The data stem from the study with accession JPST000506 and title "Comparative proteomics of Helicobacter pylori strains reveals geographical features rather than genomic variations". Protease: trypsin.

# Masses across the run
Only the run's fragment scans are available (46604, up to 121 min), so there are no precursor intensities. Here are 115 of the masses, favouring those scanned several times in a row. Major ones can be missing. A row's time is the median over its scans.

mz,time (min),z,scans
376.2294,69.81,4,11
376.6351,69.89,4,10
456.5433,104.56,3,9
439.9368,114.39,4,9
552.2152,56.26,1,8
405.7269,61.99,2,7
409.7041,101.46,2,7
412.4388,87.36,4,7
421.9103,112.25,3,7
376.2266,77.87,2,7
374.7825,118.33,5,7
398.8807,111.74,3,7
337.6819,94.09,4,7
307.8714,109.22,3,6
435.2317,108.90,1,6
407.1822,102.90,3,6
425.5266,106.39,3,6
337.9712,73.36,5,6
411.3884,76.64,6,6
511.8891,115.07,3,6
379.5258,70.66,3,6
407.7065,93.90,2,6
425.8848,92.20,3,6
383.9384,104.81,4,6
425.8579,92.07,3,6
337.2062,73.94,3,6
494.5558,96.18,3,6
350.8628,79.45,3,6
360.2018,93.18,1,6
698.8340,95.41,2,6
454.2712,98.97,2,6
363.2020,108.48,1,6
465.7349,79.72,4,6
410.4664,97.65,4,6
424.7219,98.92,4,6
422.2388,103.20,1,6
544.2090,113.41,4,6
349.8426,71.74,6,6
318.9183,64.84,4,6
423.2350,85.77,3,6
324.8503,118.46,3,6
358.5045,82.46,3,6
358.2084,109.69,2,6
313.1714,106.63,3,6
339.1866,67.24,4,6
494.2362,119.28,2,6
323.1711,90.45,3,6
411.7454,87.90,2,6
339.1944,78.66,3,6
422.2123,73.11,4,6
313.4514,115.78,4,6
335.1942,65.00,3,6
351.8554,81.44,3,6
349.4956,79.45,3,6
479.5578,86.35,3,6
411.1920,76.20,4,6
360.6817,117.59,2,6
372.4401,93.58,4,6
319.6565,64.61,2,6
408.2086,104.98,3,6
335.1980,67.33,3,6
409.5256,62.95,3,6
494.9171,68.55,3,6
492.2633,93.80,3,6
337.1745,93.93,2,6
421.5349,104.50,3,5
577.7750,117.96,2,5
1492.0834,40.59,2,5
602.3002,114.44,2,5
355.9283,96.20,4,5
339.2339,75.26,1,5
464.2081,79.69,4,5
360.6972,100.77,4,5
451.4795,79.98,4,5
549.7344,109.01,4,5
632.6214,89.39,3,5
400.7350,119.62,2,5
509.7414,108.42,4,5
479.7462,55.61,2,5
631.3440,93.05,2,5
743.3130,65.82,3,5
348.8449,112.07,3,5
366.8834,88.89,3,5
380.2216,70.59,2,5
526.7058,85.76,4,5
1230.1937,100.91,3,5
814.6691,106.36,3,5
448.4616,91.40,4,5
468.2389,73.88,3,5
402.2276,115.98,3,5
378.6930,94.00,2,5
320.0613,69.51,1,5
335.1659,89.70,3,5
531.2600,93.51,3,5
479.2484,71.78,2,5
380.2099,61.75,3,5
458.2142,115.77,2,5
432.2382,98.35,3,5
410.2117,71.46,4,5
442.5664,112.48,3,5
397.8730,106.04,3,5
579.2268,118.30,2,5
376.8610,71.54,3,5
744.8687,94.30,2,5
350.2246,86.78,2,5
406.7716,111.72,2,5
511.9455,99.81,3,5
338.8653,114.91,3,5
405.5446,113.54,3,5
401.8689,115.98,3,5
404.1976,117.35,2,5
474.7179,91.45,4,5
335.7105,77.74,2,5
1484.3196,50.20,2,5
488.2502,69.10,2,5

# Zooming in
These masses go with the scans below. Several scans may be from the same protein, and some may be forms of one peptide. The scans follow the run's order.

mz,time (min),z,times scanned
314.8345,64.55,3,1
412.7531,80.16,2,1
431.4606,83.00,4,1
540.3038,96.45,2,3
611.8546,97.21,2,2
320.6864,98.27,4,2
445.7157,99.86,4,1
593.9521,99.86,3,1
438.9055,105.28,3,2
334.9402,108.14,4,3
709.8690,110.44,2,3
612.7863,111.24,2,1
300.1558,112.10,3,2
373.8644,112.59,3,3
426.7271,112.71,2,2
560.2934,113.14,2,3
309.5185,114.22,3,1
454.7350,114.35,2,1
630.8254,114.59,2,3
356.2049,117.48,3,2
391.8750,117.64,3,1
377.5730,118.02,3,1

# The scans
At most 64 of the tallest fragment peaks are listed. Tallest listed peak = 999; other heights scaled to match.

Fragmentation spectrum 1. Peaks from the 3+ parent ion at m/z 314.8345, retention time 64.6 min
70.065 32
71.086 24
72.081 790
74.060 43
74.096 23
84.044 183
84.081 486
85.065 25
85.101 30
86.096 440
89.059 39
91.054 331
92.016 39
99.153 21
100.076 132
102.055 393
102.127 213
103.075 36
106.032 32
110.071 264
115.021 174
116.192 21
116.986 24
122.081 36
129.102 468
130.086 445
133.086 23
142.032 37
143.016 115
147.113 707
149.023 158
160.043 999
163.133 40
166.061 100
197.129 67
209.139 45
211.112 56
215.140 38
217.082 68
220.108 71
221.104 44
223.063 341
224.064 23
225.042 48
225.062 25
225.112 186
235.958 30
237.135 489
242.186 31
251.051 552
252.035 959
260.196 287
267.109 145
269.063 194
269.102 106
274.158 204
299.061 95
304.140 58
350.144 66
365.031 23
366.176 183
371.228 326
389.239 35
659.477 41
Candidate sequences:
1. VHETSEIK (0.90)
Fragment assignments:
m/z 147.113: y1
m/z 74.060: y1++
m/z 260.196: y2
m/z 389.239: y3
m/z 237.135: b2
m/z 366.176: b3
m/z 129.102: y1-H2O
m/z 130.086: y1-NH3
m/z 242.186: y2-H2O
m/z 371.228: y3-H2O
m/z 225.112: b4-H2O++
m/z 209.139: a2
m/z 72.081: V immonium
m/z 84.044: E-H2O immonium
m/z 84.081: K-NH3 immonium
m/z 86.096: L/I immonium
m/z 102.055: E immonium
m/z 110.071: H immonium

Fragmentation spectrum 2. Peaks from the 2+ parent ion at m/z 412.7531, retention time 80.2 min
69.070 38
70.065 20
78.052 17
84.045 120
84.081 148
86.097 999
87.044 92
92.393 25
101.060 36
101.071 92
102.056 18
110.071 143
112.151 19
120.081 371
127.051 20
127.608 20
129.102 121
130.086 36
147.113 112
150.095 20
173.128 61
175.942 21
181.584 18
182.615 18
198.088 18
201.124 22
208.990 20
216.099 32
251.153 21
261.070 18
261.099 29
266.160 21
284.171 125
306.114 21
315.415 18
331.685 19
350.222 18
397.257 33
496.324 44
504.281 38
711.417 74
Candidate sequences:
1. ISQVIHK (0.99)
Fragment assignments:
m/z 147.113: y1
m/z 284.171: y2
m/z 397.257: y3
m/z 496.324: y4
m/z 711.417: y6
m/z 201.124: b2
m/z 129.102: y1-H2O
m/z 130.086: y1-NH3
m/z 266.160: y2-H2O
m/z 173.128: a2
m/z 198.088: internal SQ-H2O
m/z 216.099: internal SQ
m/z 251.153: internal IH
m/z 350.222: internal VIH
m/z 84.045: Q-NH3 immonium
m/z 84.081: K-NH3 immonium
m/z 86.097: L/I immonium
m/z 101.071: Q immonium
m/z 110.071: H immonium

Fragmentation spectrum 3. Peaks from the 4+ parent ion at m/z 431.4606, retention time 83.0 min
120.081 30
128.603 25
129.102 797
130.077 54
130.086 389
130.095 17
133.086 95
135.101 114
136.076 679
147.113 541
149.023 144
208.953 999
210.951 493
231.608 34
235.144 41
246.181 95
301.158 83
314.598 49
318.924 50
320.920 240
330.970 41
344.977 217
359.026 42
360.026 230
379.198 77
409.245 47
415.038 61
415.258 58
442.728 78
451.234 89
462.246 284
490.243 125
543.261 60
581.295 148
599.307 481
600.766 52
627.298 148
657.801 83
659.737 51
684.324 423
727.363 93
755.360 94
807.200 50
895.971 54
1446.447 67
Candidate sequences:
1. ERGFHGAKSDDNYVK (0.99)
Fragment assignments:
m/z 147.113: y1
m/z 246.181: y2
m/z 409.245: y3
m/z 490.243: b4
m/z 627.298: b5
m/z 684.324: b6
m/z 755.360: b7
m/z 543.261: b10++
m/z 657.801: b12++
m/z 129.102: y1-H2O
m/z 130.086: y1-NH3
m/z 462.246: a4
m/z 599.307: a5
m/z 727.363: a7
m/z 120.081: F immonium
m/z 136.076: Y immonium

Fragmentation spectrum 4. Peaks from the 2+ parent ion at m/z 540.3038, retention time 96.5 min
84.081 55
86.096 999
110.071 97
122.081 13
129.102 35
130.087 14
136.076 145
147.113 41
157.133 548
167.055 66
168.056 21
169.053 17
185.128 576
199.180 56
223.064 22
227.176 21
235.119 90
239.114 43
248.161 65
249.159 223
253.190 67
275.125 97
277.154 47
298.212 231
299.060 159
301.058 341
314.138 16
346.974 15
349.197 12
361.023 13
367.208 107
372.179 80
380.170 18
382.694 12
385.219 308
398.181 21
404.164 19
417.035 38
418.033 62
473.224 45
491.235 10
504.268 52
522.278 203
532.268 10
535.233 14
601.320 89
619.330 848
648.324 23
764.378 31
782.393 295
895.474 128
Candidate sequences:
1. ALIYPHHTK (0.99)
Fragment assignments:
m/z 147.113: y1
m/z 248.161: y2
m/z 385.219: y3
m/z 522.278: y4
m/z 619.330: y5
m/z 782.393: y6
m/z 895.474: y7
m/z 185.128: b2
m/z 298.212: b3
m/z 129.102: y1-H2O
m/z 130.087: y1-NH3
m/z 367.208: y3-H2O
m/z 504.268: y4-H2O
m/z 601.320: y5-H2O
m/z 764.378: y6-H2O
m/z 382.694: y6-H2O++
m/z 157.133: a2
m/z 199.180: internal LI-CO
m/z 227.176: internal LI
m/z 235.119: internal PH
m/z 239.114: internal HT
m/z 249.159: internal IY-CO
m/z 275.125: internal HH
m/z 277.154: internal IY
m/z 372.179: internal PHH
m/z 398.181: internal YPH
m/z 473.224: internal PHHT
m/z 84.081: K-NH3 immonium
m/z 86.096: L/I immonium
m/z 110.071: H immonium
m/z 136.076: Y immonium

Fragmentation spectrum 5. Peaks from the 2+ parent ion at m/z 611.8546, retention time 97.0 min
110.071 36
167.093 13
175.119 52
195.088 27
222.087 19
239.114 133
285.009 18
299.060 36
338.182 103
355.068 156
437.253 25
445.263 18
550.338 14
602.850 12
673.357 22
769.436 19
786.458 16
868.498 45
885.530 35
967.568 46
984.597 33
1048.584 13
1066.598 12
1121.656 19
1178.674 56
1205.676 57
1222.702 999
Candidate sequences:
1. THVVLVENRR (0.99)
Fragment assignments:
m/z 175.119: y1
m/z 445.263: y3
m/z 786.458: y6
m/z 885.530: y7
m/z 984.597: y8
m/z 1121.656: y9
m/z 239.114: b2
m/z 338.182: b3
m/z 437.253: b4
m/z 550.338: b5
m/z 1048.584: b9
m/z 769.436: y6-NH3
m/z 868.498: y7-NH3
m/z 967.568: y8-NH3
m/z 602.850: parent-H2O++
m/z 1222.702: parent
m/z 110.071: H immonium

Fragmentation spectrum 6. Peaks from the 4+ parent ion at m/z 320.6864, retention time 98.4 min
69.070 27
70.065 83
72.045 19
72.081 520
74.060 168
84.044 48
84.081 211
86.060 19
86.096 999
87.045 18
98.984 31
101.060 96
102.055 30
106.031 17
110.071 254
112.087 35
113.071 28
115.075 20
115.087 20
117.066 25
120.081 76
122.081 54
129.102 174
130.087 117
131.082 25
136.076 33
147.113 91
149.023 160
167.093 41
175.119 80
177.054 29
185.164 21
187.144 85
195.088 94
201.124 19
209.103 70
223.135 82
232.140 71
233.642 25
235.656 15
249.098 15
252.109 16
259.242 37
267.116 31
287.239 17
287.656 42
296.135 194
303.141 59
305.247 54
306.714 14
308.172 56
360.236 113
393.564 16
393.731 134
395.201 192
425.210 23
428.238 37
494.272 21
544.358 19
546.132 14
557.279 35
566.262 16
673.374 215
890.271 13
Compared with scan 5, the neutral mass is about 57.02 Da heavier. Shared peaks include scan 5's y1. Shifted by that mass: that scan's b2 to 296.135, b3 to 395.201, b4 to 494.272.
Candidate sequences:
1. TH[+57.0215]VVLVENRR (0.50)
2. [+57.0215]-THVVLVENRR (0.35)
The doubt is over which residue is modified.
Fragment assignments, assuming the first:
m/z 175.119: y1
m/z 223.135: y3++
m/z 287.656: y4++
m/z 673.374: y5
m/z 393.731: y6++
m/z 393.564: y9+++
m/z 296.135: b2
m/z 395.201: b3
m/z 494.272: b4
m/z 428.238: y3-NH3
m/z 557.279: y4-NH3
m/z 74.060: a1
m/z 72.081: V immonium
m/z 84.044: E-H2O immonium
m/z 86.096: L/I immonium
m/z 102.055: E immonium
m/z 110.071: H immonium
m/z 112.087: R-NH3 immonium

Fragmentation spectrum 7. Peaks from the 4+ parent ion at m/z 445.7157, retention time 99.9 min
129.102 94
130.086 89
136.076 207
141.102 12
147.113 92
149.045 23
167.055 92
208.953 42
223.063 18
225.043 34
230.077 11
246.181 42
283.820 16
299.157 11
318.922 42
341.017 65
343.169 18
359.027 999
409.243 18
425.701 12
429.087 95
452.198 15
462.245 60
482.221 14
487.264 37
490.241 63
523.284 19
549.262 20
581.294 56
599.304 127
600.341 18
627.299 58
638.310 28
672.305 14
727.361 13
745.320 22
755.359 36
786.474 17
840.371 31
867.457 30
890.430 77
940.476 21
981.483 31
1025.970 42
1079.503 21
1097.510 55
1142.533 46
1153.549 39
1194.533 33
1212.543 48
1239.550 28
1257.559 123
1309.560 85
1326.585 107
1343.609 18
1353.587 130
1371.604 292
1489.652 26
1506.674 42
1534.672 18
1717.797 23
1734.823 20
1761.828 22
Compared with scan 3, this peptide measures about 57.02 Da heavier. The peaks in common include that scan's b4, b5, b7, y1, y2 and y3.
Candidate sequences:
1. ERGFHGAK[+57.0215]SDDNYVK (0.90)
Fragment assignments:
m/z 147.113: y1
m/z 246.181: y2
m/z 409.243: y3
m/z 523.284: y4
m/z 638.310: y5
m/z 840.371: y7
m/z 1153.549: y10
m/z 343.169: b3
m/z 490.241: b4
m/z 627.299: b5
m/z 755.359: b7
m/z 940.476: b8
m/z 1142.533: b10
m/z 1257.559: b11
m/z 1371.604: b12
m/z 1534.672: b13
m/z 129.102: y1-H2O
m/z 130.086: y1-NH3
m/z 1079.503: y9-NH3
m/z 1239.550: b11-H2O
m/z 1353.587: b12-H2O
m/z 462.245: a4
m/z 599.304: a5
m/z 727.361: a7
m/z 1343.609: a12
m/z 1506.674: a13
m/z 136.076: Y immonium

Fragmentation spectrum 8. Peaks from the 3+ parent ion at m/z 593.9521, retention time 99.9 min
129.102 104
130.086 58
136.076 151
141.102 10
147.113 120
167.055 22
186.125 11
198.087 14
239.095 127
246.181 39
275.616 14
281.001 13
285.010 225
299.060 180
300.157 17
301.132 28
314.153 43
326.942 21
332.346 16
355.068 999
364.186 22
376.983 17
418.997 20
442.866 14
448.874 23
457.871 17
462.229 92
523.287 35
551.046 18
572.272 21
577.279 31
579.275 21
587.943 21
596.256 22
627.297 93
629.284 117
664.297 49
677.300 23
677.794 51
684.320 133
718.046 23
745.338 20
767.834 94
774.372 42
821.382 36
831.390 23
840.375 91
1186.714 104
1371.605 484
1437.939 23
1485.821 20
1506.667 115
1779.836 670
Same neutral mass as scan 7, in a different charge state and at about the same time. The peaks in common include scan 7's b5, b12, y1, y2, y4 and y7.
Candidate sequences:
1. ERGFHGAK[+57.0215]SDDNYVK (0.70)
2. something unlisted (0.30)
Fragment assignments:
m/z 147.113: y1
m/z 246.181: y2
m/z 523.287: y4
m/z 840.375: y7
m/z 577.279: y10++
m/z 627.297: b5
m/z 314.153: b5++
m/z 684.320: b6
m/z 629.284: b11++
m/z 1371.605: b12
m/z 767.834: b13++
m/z 129.102: y1-H2O
m/z 130.086: y1-NH3
m/z 462.229: b8-NH3++
m/z 677.300: b12-H2O++
m/z 677.794: b12-NH3++
m/z 587.943: parent-H2O+++
m/z 1779.836: parent
m/z 136.076: Y immonium

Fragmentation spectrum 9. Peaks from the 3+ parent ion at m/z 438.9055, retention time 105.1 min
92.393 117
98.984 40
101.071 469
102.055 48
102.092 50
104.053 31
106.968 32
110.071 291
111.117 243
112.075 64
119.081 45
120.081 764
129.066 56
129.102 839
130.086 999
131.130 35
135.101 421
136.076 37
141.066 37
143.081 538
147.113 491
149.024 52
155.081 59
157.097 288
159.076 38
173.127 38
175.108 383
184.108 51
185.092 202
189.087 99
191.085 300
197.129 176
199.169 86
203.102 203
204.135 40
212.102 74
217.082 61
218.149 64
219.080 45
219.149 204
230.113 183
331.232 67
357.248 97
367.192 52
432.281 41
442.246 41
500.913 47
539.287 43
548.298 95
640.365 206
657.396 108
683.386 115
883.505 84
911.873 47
Candidate sequences:
1. TTQTSINHTLAK (0.99)
Fragment assignments:
m/z 147.113: y1
m/z 218.149: y2
m/z 331.232: y3
m/z 432.281: y4
m/z 683.386: y6
m/z 883.505: y8
m/z 442.246: y8++
m/z 203.102: b2
m/z 129.102: y1-H2O
m/z 130.086: y1-NH3
m/z 548.298: y10-NH3++
m/z 185.092: b2-H2O
m/z 175.108: a2
m/z 101.071: Q immonium
m/z 110.071: H immonium

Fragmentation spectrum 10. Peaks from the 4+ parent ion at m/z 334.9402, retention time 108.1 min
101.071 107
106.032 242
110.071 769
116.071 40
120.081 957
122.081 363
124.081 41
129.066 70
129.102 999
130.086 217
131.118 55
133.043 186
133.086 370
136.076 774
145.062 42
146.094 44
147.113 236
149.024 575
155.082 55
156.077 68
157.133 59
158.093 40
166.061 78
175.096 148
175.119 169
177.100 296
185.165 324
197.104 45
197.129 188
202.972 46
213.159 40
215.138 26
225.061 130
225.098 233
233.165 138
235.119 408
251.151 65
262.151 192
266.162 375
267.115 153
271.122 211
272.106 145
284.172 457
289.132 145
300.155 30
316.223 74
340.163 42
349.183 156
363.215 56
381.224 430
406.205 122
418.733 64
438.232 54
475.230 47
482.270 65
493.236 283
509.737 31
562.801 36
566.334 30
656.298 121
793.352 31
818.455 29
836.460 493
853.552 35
Candidate sequences:
1. VLC[+57.0215]KPGSITPHK (0.99)
Fragment assignments:
m/z 147.113: y1
m/z 284.172: y2
m/z 381.224: y3
m/z 482.270: y4
m/z 836.460: y8
m/z 418.733: y8++
m/z 562.801: y10++
m/z 213.159: b2
m/z 129.102: y1-H2O
m/z 130.086: y1-NH3
m/z 266.162: y2-H2O
m/z 363.215: y3-H2O
m/z 818.455: y8-H2O
m/z 185.165: a2
m/z 110.071: H immonium
m/z 133.043: C(cam) immonium

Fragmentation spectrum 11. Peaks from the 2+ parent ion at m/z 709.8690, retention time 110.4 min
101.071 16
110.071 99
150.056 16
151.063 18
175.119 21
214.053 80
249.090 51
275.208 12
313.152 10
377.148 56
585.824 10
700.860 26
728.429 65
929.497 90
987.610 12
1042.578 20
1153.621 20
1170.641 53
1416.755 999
Candidate sequences:
1. TM[+15.9949]QLSNPNEIKK (0.90)
Fragment assignments:
m/z 275.208: y2
m/z 728.429: y6
m/z 929.497: y8
m/z 1042.578: y9
m/z 1170.641: y10
m/z 585.824: y10++
m/z 249.090: b2
m/z 377.148: b3
m/z 1153.621: y10-NH3
m/z 313.152: b3-CH4SO
m/z 700.860: parent-H2O++
m/z 101.071: Q immonium

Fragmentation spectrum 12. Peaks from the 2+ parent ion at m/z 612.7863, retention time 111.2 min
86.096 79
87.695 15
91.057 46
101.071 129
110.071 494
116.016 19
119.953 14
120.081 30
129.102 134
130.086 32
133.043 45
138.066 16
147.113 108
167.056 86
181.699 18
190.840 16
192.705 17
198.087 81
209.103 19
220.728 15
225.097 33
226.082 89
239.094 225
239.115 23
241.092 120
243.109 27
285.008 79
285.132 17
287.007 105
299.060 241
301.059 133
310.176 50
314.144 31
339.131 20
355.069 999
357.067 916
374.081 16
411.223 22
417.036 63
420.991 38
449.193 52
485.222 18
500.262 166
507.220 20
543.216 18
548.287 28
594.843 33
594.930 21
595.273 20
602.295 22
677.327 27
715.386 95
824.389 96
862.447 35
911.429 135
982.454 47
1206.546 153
Candidate sequences:
1. QNASFEHTYK (0.99)
Fragment assignments:
m/z 147.113: y1
m/z 310.176: y2
m/z 411.223: y3
m/z 548.287: y4
m/z 677.327: y5
m/z 824.389: y6
m/z 911.429: y7
m/z 982.454: y8
m/z 243.109: b2
m/z 314.144: b3
m/z 129.102: y1-H2O
m/z 130.086: y1-NH3
m/z 225.097: b2-H2O
m/z 226.082: b2-NH3
m/z 449.193: b8-H2O++
m/z 101.071: a1
m/z 110.071: H immonium
m/z 120.081: F immonium

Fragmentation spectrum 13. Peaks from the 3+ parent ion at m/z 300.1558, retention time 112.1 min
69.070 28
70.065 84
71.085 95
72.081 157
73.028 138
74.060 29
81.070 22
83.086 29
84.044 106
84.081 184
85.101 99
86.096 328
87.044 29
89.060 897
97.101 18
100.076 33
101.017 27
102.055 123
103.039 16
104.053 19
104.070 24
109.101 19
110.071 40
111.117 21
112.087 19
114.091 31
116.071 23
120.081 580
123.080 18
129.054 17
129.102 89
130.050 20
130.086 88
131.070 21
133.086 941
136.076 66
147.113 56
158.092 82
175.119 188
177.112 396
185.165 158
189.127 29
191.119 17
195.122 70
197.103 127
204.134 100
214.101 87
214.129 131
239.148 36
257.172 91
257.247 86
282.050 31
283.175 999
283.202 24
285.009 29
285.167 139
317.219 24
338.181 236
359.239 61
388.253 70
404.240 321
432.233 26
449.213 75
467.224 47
Candidate sequences:
1. GRAFEYR (0.95)
Fragment assignments:
m/z 175.119: y1
m/z 338.181: y2
m/z 467.224: y3
m/z 214.129: b2
m/z 285.167: b3
m/z 432.233: b4
m/z 158.092: y1-NH3
m/z 449.213: y3-H2O
m/z 197.103: b2-NH3
m/z 257.172: a3
m/z 404.240: a4
m/z 84.044: E-H2O immonium
m/z 102.055: E immonium
m/z 112.087: R-NH3 immonium
m/z 120.081: F immonium
m/z 136.076: Y immonium

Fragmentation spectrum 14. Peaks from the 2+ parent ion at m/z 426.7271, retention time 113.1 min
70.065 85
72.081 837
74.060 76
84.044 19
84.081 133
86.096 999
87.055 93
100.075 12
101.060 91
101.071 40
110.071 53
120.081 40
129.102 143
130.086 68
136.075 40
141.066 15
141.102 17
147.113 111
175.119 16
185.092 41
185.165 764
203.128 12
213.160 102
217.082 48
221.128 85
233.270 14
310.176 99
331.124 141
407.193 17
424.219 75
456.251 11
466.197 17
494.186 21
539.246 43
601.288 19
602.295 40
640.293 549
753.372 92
Candidate sequences:
1. VITDNYK (0.99)
Fragment assignments:
m/z 147.113: y1
m/z 310.176: y2
m/z 424.219: y3
m/z 539.246: y4
m/z 640.293: y5
m/z 753.372: y6
m/z 213.160: b2
m/z 129.102: y1-H2O
m/z 130.086: y1-NH3
m/z 407.193: y3-NH3
m/z 185.165: a2
m/z 217.082: internal TD
m/z 331.124: internal TDN
m/z 494.186: internal TDNY
m/z 72.081: V immonium
m/z 74.060: T immonium
m/z 84.081: K-NH3 immonium
m/z 86.096: L/I immonium
m/z 87.055: N immonium
m/z 136.075: Y immonium

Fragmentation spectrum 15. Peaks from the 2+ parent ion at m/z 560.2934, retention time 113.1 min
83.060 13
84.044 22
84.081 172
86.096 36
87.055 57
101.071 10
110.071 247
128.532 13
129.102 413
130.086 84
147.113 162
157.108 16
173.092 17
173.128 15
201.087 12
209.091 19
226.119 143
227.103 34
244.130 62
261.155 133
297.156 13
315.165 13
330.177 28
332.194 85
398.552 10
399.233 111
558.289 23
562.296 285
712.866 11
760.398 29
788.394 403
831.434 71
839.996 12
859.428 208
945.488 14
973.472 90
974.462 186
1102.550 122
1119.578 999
Candidate sequences:
1. RIEYPEANK (0.99)
Fragment assignments:
m/z 147.113: y1
m/z 261.155: y2
m/z 332.194: y3
m/z 558.289: y5
m/z 399.233: b3
m/z 562.296: b4
m/z 330.177: b5++
m/z 788.394: b6
m/z 859.428: b7
m/z 973.472: b8
m/z 129.102: y1-H2O
m/z 130.086: y1-NH3
m/z 244.130: y2-NH3
m/z 315.165: y3-NH3
m/z 760.398: a6
m/z 831.434: a7
m/z 1119.578: parent
m/z 84.044: E-H2O immonium
m/z 84.081: K-NH3 immonium
m/z 86.096: L/I immonium
m/z 87.055: N immonium

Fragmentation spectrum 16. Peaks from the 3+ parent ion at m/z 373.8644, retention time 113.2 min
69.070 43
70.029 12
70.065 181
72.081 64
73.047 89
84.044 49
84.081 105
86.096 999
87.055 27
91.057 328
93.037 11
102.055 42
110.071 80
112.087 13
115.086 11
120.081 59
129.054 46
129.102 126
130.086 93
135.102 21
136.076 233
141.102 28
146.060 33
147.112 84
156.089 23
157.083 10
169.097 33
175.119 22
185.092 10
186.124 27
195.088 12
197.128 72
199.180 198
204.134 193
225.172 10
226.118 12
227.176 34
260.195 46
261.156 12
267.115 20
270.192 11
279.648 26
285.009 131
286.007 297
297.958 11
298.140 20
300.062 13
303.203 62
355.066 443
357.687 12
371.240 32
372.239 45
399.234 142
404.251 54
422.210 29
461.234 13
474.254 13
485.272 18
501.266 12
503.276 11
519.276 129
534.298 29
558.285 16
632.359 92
Same neutral mass as scan 15, at another charge and at about the same time. Recurring here: scan 15's b3, y1, y2 and y5.
Candidate sequences:
1. RIEYPEANK (0.99)
Fragment assignments:
m/z 147.112: y1
m/z 261.156: y2
m/z 461.234: y4
m/z 558.285: y5
m/z 279.648: y5++
m/z 270.192: b2
m/z 399.234: b3
m/z 129.102: y1-H2O
m/z 130.086: y1-NH3
m/z 371.240: a3
m/z 298.140: internal PEA
m/z 70.065: P immonium
m/z 84.044: E-H2O immonium
m/z 84.081: K-NH3 immonium
m/z 86.096: L/I immonium
m/z 87.055: N immonium
m/z 102.055: E immonium
m/z 112.087: R-NH3 immonium
m/z 136.076: Y immonium

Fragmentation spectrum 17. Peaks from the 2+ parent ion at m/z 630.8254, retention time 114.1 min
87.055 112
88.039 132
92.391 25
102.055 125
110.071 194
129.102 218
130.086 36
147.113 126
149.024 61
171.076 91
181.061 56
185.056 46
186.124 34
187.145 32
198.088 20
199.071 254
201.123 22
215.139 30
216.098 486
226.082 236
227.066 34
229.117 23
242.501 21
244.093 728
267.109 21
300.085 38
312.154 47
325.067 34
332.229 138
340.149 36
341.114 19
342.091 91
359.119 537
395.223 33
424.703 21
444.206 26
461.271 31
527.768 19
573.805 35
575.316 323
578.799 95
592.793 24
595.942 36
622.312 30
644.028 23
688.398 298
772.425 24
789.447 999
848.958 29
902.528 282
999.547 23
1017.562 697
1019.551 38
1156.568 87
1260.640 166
Candidate sequences:
1. NEDITINEGKK (0.99)
Fragment assignments:
m/z 147.113: y1
m/z 332.229: y3
m/z 461.271: y4
m/z 575.316: y5
m/z 688.398: y6
m/z 789.447: y7
m/z 395.223: y7++
m/z 902.528: y8
m/z 1017.562: y9
m/z 573.805: y10++
m/z 244.093: b2
m/z 359.119: b3
m/z 129.102: y1-H2O
m/z 130.086: y1-NH3
m/z 772.425: y7-NH3
m/z 999.547: y9-H2O
m/z 226.082: b2-H2O
m/z 227.066: b2-NH3
m/z 342.091: b3-NH3
m/z 87.055: a1
m/z 216.098: a2
m/z 622.312: parent-NH3++
m/z 1260.640: parent
m/z 186.124: internal GK
m/z 187.145: internal IT-CO
m/z 201.123: internal DI-CO
m/z 215.139: internal IT
m/z 229.117: internal DI
m/z 88.039: D immonium
m/z 102.055: E immonium

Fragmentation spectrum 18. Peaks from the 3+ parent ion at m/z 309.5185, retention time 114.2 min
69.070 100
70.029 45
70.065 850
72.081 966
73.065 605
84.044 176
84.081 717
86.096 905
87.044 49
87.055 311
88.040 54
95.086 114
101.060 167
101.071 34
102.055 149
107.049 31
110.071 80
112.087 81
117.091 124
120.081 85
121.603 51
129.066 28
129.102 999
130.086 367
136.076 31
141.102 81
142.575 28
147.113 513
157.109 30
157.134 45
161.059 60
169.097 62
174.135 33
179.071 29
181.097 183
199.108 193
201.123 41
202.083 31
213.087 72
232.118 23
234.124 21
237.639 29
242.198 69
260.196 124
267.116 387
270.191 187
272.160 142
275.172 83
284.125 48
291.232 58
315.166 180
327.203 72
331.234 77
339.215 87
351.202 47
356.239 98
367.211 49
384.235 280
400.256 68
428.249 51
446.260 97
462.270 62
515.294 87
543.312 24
Candidate sequences:
1. RLNPDALK (0.99)
Fragment assignments:
m/z 147.113: y1
m/z 260.196: y2
m/z 331.234: y3
m/z 446.260: y4
m/z 543.312: y5
m/z 272.160: y5++
m/z 270.191: b2
m/z 384.235: b3
m/z 129.102: y1-H2O
m/z 130.086: y1-NH3
m/z 428.249: y4-H2O
m/z 367.211: b3-NH3
m/z 242.198: a2
m/z 356.239: a3
m/z 284.125: internal PDA
m/z 70.065: P immonium
m/z 84.081: K-NH3 immonium
m/z 86.096: L/I immonium
m/z 87.055: N immonium
m/z 88.040: D immonium
m/z 112.087: R-NH3 immonium

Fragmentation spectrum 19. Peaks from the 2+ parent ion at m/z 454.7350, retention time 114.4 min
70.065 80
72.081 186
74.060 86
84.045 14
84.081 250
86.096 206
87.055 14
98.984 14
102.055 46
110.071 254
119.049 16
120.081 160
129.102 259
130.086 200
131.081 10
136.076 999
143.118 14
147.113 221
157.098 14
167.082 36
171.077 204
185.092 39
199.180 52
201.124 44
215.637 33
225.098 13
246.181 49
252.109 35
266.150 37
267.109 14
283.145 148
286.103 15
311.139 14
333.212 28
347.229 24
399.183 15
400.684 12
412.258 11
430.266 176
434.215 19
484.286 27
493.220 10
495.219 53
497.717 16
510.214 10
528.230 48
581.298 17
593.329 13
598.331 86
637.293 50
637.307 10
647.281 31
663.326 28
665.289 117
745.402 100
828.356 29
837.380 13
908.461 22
Candidate sequences:
1. YFNHSLK (0.98)
Fragment assignments:
m/z 147.113: y1
m/z 347.229: y3
m/z 484.286: y4
m/z 598.331: y5
m/z 745.402: y6
m/z 311.139: b2
m/z 129.102: y1-H2O
m/z 130.086: y1-NH3
m/z 581.298: y5-NH3
m/z 283.145: a2
m/z 908.461: parent
m/z 201.124: internal SL
m/z 225.098: internal HS
m/z 252.109: internal NH
m/z 84.081: K-NH3 immonium
m/z 86.096: L/I immonium
m/z 87.055: N immonium
m/z 110.071: H immonium
m/z 120.081: F immonium
m/z 136.076: Y immonium

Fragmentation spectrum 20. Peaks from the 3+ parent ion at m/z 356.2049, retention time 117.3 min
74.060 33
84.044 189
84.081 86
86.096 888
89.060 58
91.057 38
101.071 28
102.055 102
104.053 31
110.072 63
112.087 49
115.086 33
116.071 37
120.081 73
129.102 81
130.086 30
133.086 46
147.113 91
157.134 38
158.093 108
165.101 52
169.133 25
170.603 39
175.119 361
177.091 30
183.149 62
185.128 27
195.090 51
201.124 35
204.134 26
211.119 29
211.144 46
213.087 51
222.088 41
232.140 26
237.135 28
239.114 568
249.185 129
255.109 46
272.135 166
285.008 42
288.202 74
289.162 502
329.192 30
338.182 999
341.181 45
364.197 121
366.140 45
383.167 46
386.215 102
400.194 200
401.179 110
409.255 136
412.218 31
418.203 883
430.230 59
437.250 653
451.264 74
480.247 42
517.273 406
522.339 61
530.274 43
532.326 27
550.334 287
Compared with scan 5, this peptide measures about 156.10 Da lighter. The peaks in common include scan 5's b2, b3, b4, b5 and y1. Moved by the same mass: scan 5's y3 to 289.162 (y2 here).
Candidate sequences:
1. THVVLVENR (0.99)
Fragment assignments:
m/z 175.119: y1
m/z 289.162: y2
m/z 418.203: y3
m/z 517.273: y4
m/z 239.114: b2
m/z 338.182: b3
m/z 437.250: b4
m/z 550.334: b5
m/z 158.093: y1-NH3
m/z 272.135: y2-NH3
m/z 400.194: y3-H2O
m/z 401.179: y3-NH3
m/z 532.326: b5-H2O
m/z 74.060: a1
m/z 211.119: a2
m/z 409.255: a4
m/z 522.339: a5
m/z 237.135: internal HV
m/z 84.044: E-H2O immonium
m/z 86.096: L/I immonium
m/z 102.055: E immonium
m/z 110.072: H immonium
m/z 112.087: R-NH3 immonium

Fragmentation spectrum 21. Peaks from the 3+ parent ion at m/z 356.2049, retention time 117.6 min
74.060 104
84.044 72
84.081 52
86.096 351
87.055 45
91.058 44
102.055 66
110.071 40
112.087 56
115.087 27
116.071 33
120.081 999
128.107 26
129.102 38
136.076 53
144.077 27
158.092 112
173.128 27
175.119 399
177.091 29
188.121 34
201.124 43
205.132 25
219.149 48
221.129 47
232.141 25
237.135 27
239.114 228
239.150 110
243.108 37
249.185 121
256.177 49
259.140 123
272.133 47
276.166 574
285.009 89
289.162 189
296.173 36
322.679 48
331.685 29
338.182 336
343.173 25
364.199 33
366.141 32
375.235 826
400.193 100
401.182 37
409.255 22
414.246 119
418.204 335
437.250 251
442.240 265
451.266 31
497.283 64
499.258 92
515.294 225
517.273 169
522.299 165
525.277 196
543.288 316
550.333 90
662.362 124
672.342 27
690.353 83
The same precursor as scan 20 and at about the same time. Shared peaks include that scan's b2, b3, b4, b5, y1, y2, y3 and y4.
Candidate sequences:
1. THVVLVENR (0.99)
Fragment assignments:
m/z 175.119: y1
m/z 289.162: y2
m/z 418.204: y3
m/z 517.273: y4
m/z 259.140: y4++
m/z 239.114: b2
m/z 338.182: b3
m/z 437.250: b4
m/z 550.333: b5
m/z 158.092: y1-NH3
m/z 272.133: y2-NH3
m/z 400.193: y3-H2O
m/z 401.182: y3-NH3
m/z 499.258: y4-H2O
m/z 74.060: a1
m/z 409.255: a4
m/z 84.044: E-H2O immonium
m/z 86.096: L/I immonium
m/z 87.055: N immonium
m/z 102.055: E immonium
m/z 110.071: H immonium
m/z 112.087: R-NH3 immonium

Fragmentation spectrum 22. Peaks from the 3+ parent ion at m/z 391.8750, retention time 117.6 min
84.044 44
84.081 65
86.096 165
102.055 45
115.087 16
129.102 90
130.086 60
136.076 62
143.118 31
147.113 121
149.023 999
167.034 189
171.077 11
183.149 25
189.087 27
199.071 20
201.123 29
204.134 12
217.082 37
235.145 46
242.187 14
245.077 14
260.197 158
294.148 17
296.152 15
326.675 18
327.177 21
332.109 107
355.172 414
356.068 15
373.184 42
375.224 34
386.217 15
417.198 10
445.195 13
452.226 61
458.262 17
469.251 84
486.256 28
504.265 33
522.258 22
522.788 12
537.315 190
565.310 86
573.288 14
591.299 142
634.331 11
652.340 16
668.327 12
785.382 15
Candidate sequences:
1. ESRPISEDIK (0.99)
Fragment assignments:
m/z 147.113: y1
m/z 260.197: y2
m/z 375.224: y3
m/z 504.265: y4
m/z 591.299: y5
m/z 296.152: y5++
m/z 522.788: y9++
m/z 217.082: b2
m/z 373.184: b3
m/z 129.102: y1-H2O
m/z 130.086: y1-NH3
m/z 242.187: y2-H2O
m/z 486.256: y4-H2O
m/z 573.288: y5-H2O
m/z 199.071: b2-H2O
m/z 355.172: b3-H2O
m/z 452.226: b4-H2O
m/z 565.310: b5-H2O
m/z 652.340: b6-H2O
m/z 326.675: b6-H2O++
m/z 102.055: a1
m/z 189.087: a2
m/z 201.123: internal IS
m/z 245.077: internal ED
m/z 332.109: internal SED
m/z 445.195: internal ISED
m/z 84.044: E-H2O immonium
m/z 84.081: K-NH3 immonium
m/z 86.096: L/I immonium

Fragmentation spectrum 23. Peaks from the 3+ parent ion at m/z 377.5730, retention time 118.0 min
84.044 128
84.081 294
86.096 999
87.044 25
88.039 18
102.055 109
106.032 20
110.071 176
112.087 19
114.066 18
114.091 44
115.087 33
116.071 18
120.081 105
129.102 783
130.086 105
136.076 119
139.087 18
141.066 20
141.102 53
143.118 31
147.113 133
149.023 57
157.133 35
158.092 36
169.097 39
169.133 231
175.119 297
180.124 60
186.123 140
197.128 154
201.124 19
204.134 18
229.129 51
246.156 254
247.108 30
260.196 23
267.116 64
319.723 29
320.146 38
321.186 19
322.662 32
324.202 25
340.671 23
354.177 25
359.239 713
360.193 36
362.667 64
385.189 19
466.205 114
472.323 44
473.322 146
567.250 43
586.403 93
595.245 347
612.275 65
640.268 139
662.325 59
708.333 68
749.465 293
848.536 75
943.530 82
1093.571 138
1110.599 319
Candidate sequences:
1. GKPVYILK[+57.0215]R (0.70)
2. something unlisted (0.30)
Fragment assignments:
m/z 175.119: y1
m/z 473.322: y3
m/z 586.403: y4
m/z 749.465: y5
m/z 848.536: y6
m/z 186.123: b2
m/z 158.092: y1-NH3
m/z 169.097: b2-NH3
m/z 321.186: b6-NH3++
m/z 360.193: internal PVY
m/z 84.081: K-NH3 immonium
m/z 86.096: L/I immonium
m/z 112.087: R-NH3 immonium
m/z 136.076: Y immonium

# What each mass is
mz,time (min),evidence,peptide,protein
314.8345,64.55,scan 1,VHETSEIK,a variant or close relative of tatA
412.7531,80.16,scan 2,ISQVIHK,miaB
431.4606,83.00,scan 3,ERGFHGAKSDDNYVK,ureA
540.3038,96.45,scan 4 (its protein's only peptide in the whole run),ALIYPHHTK,carA (rests on one peptide)
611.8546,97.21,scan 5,THVVLVENRR,miaB
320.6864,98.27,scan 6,TH[+57.0215]VVLVENRR (site uncertain),miaB
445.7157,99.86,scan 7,ERGFHGAK[+57.0215]SDDNYVK,ureA
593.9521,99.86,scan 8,ERGFHGAK[+57.0215]SDDNYVK (uncertain),"ureA, if the peptide is right"
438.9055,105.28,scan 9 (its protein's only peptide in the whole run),TTQTSINHTLAK,Flagellar hook-length control protein FliK (A0A7K1P1B0) (rests on one peptide)
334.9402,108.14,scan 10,VLC[+57.0215]KPGSITPHK,tuf
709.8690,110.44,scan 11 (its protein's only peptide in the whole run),TM[+15.9949]QLSNPNEIKK,rpmC (rests on one peptide)
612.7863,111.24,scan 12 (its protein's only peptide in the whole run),QNASFEHTYK,feoB (rests on one peptide)
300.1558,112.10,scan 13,GRAFEYR,HP_0162 (or a close relative)
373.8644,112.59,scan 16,RIEYPEANK,guaB
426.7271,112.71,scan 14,VITDNYK,guaB
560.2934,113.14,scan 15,RIEYPEANK,guaB
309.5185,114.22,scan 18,RLNPDALK,folP
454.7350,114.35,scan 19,YFNHSLK,metG
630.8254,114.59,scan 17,NEDITINEGKK,ureA
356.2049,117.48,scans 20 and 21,THVVLVENR,miaB
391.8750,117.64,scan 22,ESRPISEDIK,gyrB
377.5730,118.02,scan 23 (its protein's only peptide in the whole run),GKPVYILK[+57.0215]R (uncertain),"Ubiquinol-cytochrome c reductase iron-sulfur subunit (A0A0L0PLF0), if the peptide is right (rests on one peptide)"

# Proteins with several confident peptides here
- Scans 2, 5, 6, 20 and 21: 3 peptides of tRNA-2-methylthio-N(6)-dimethylallyladenosine synthase (miaB, A0A2T6SN76). These scans cover residues 106-112 and 376-385 of its 437 residues.
- Scans 3, 7 and 17: 2 peptides of Urease subunit alpha (ureA, Q9ZMZ4). These scans cover residues 115-125 and 220-234 of its 238 residues. Scan 8 may belong here too.
- Scans 14, 15 and 16: 2 peptides of Inosine-5'-monophosphate dehydrogenase (guaB, P56088). These scans cover residues 110-116 and 202-210 of its 481 residues.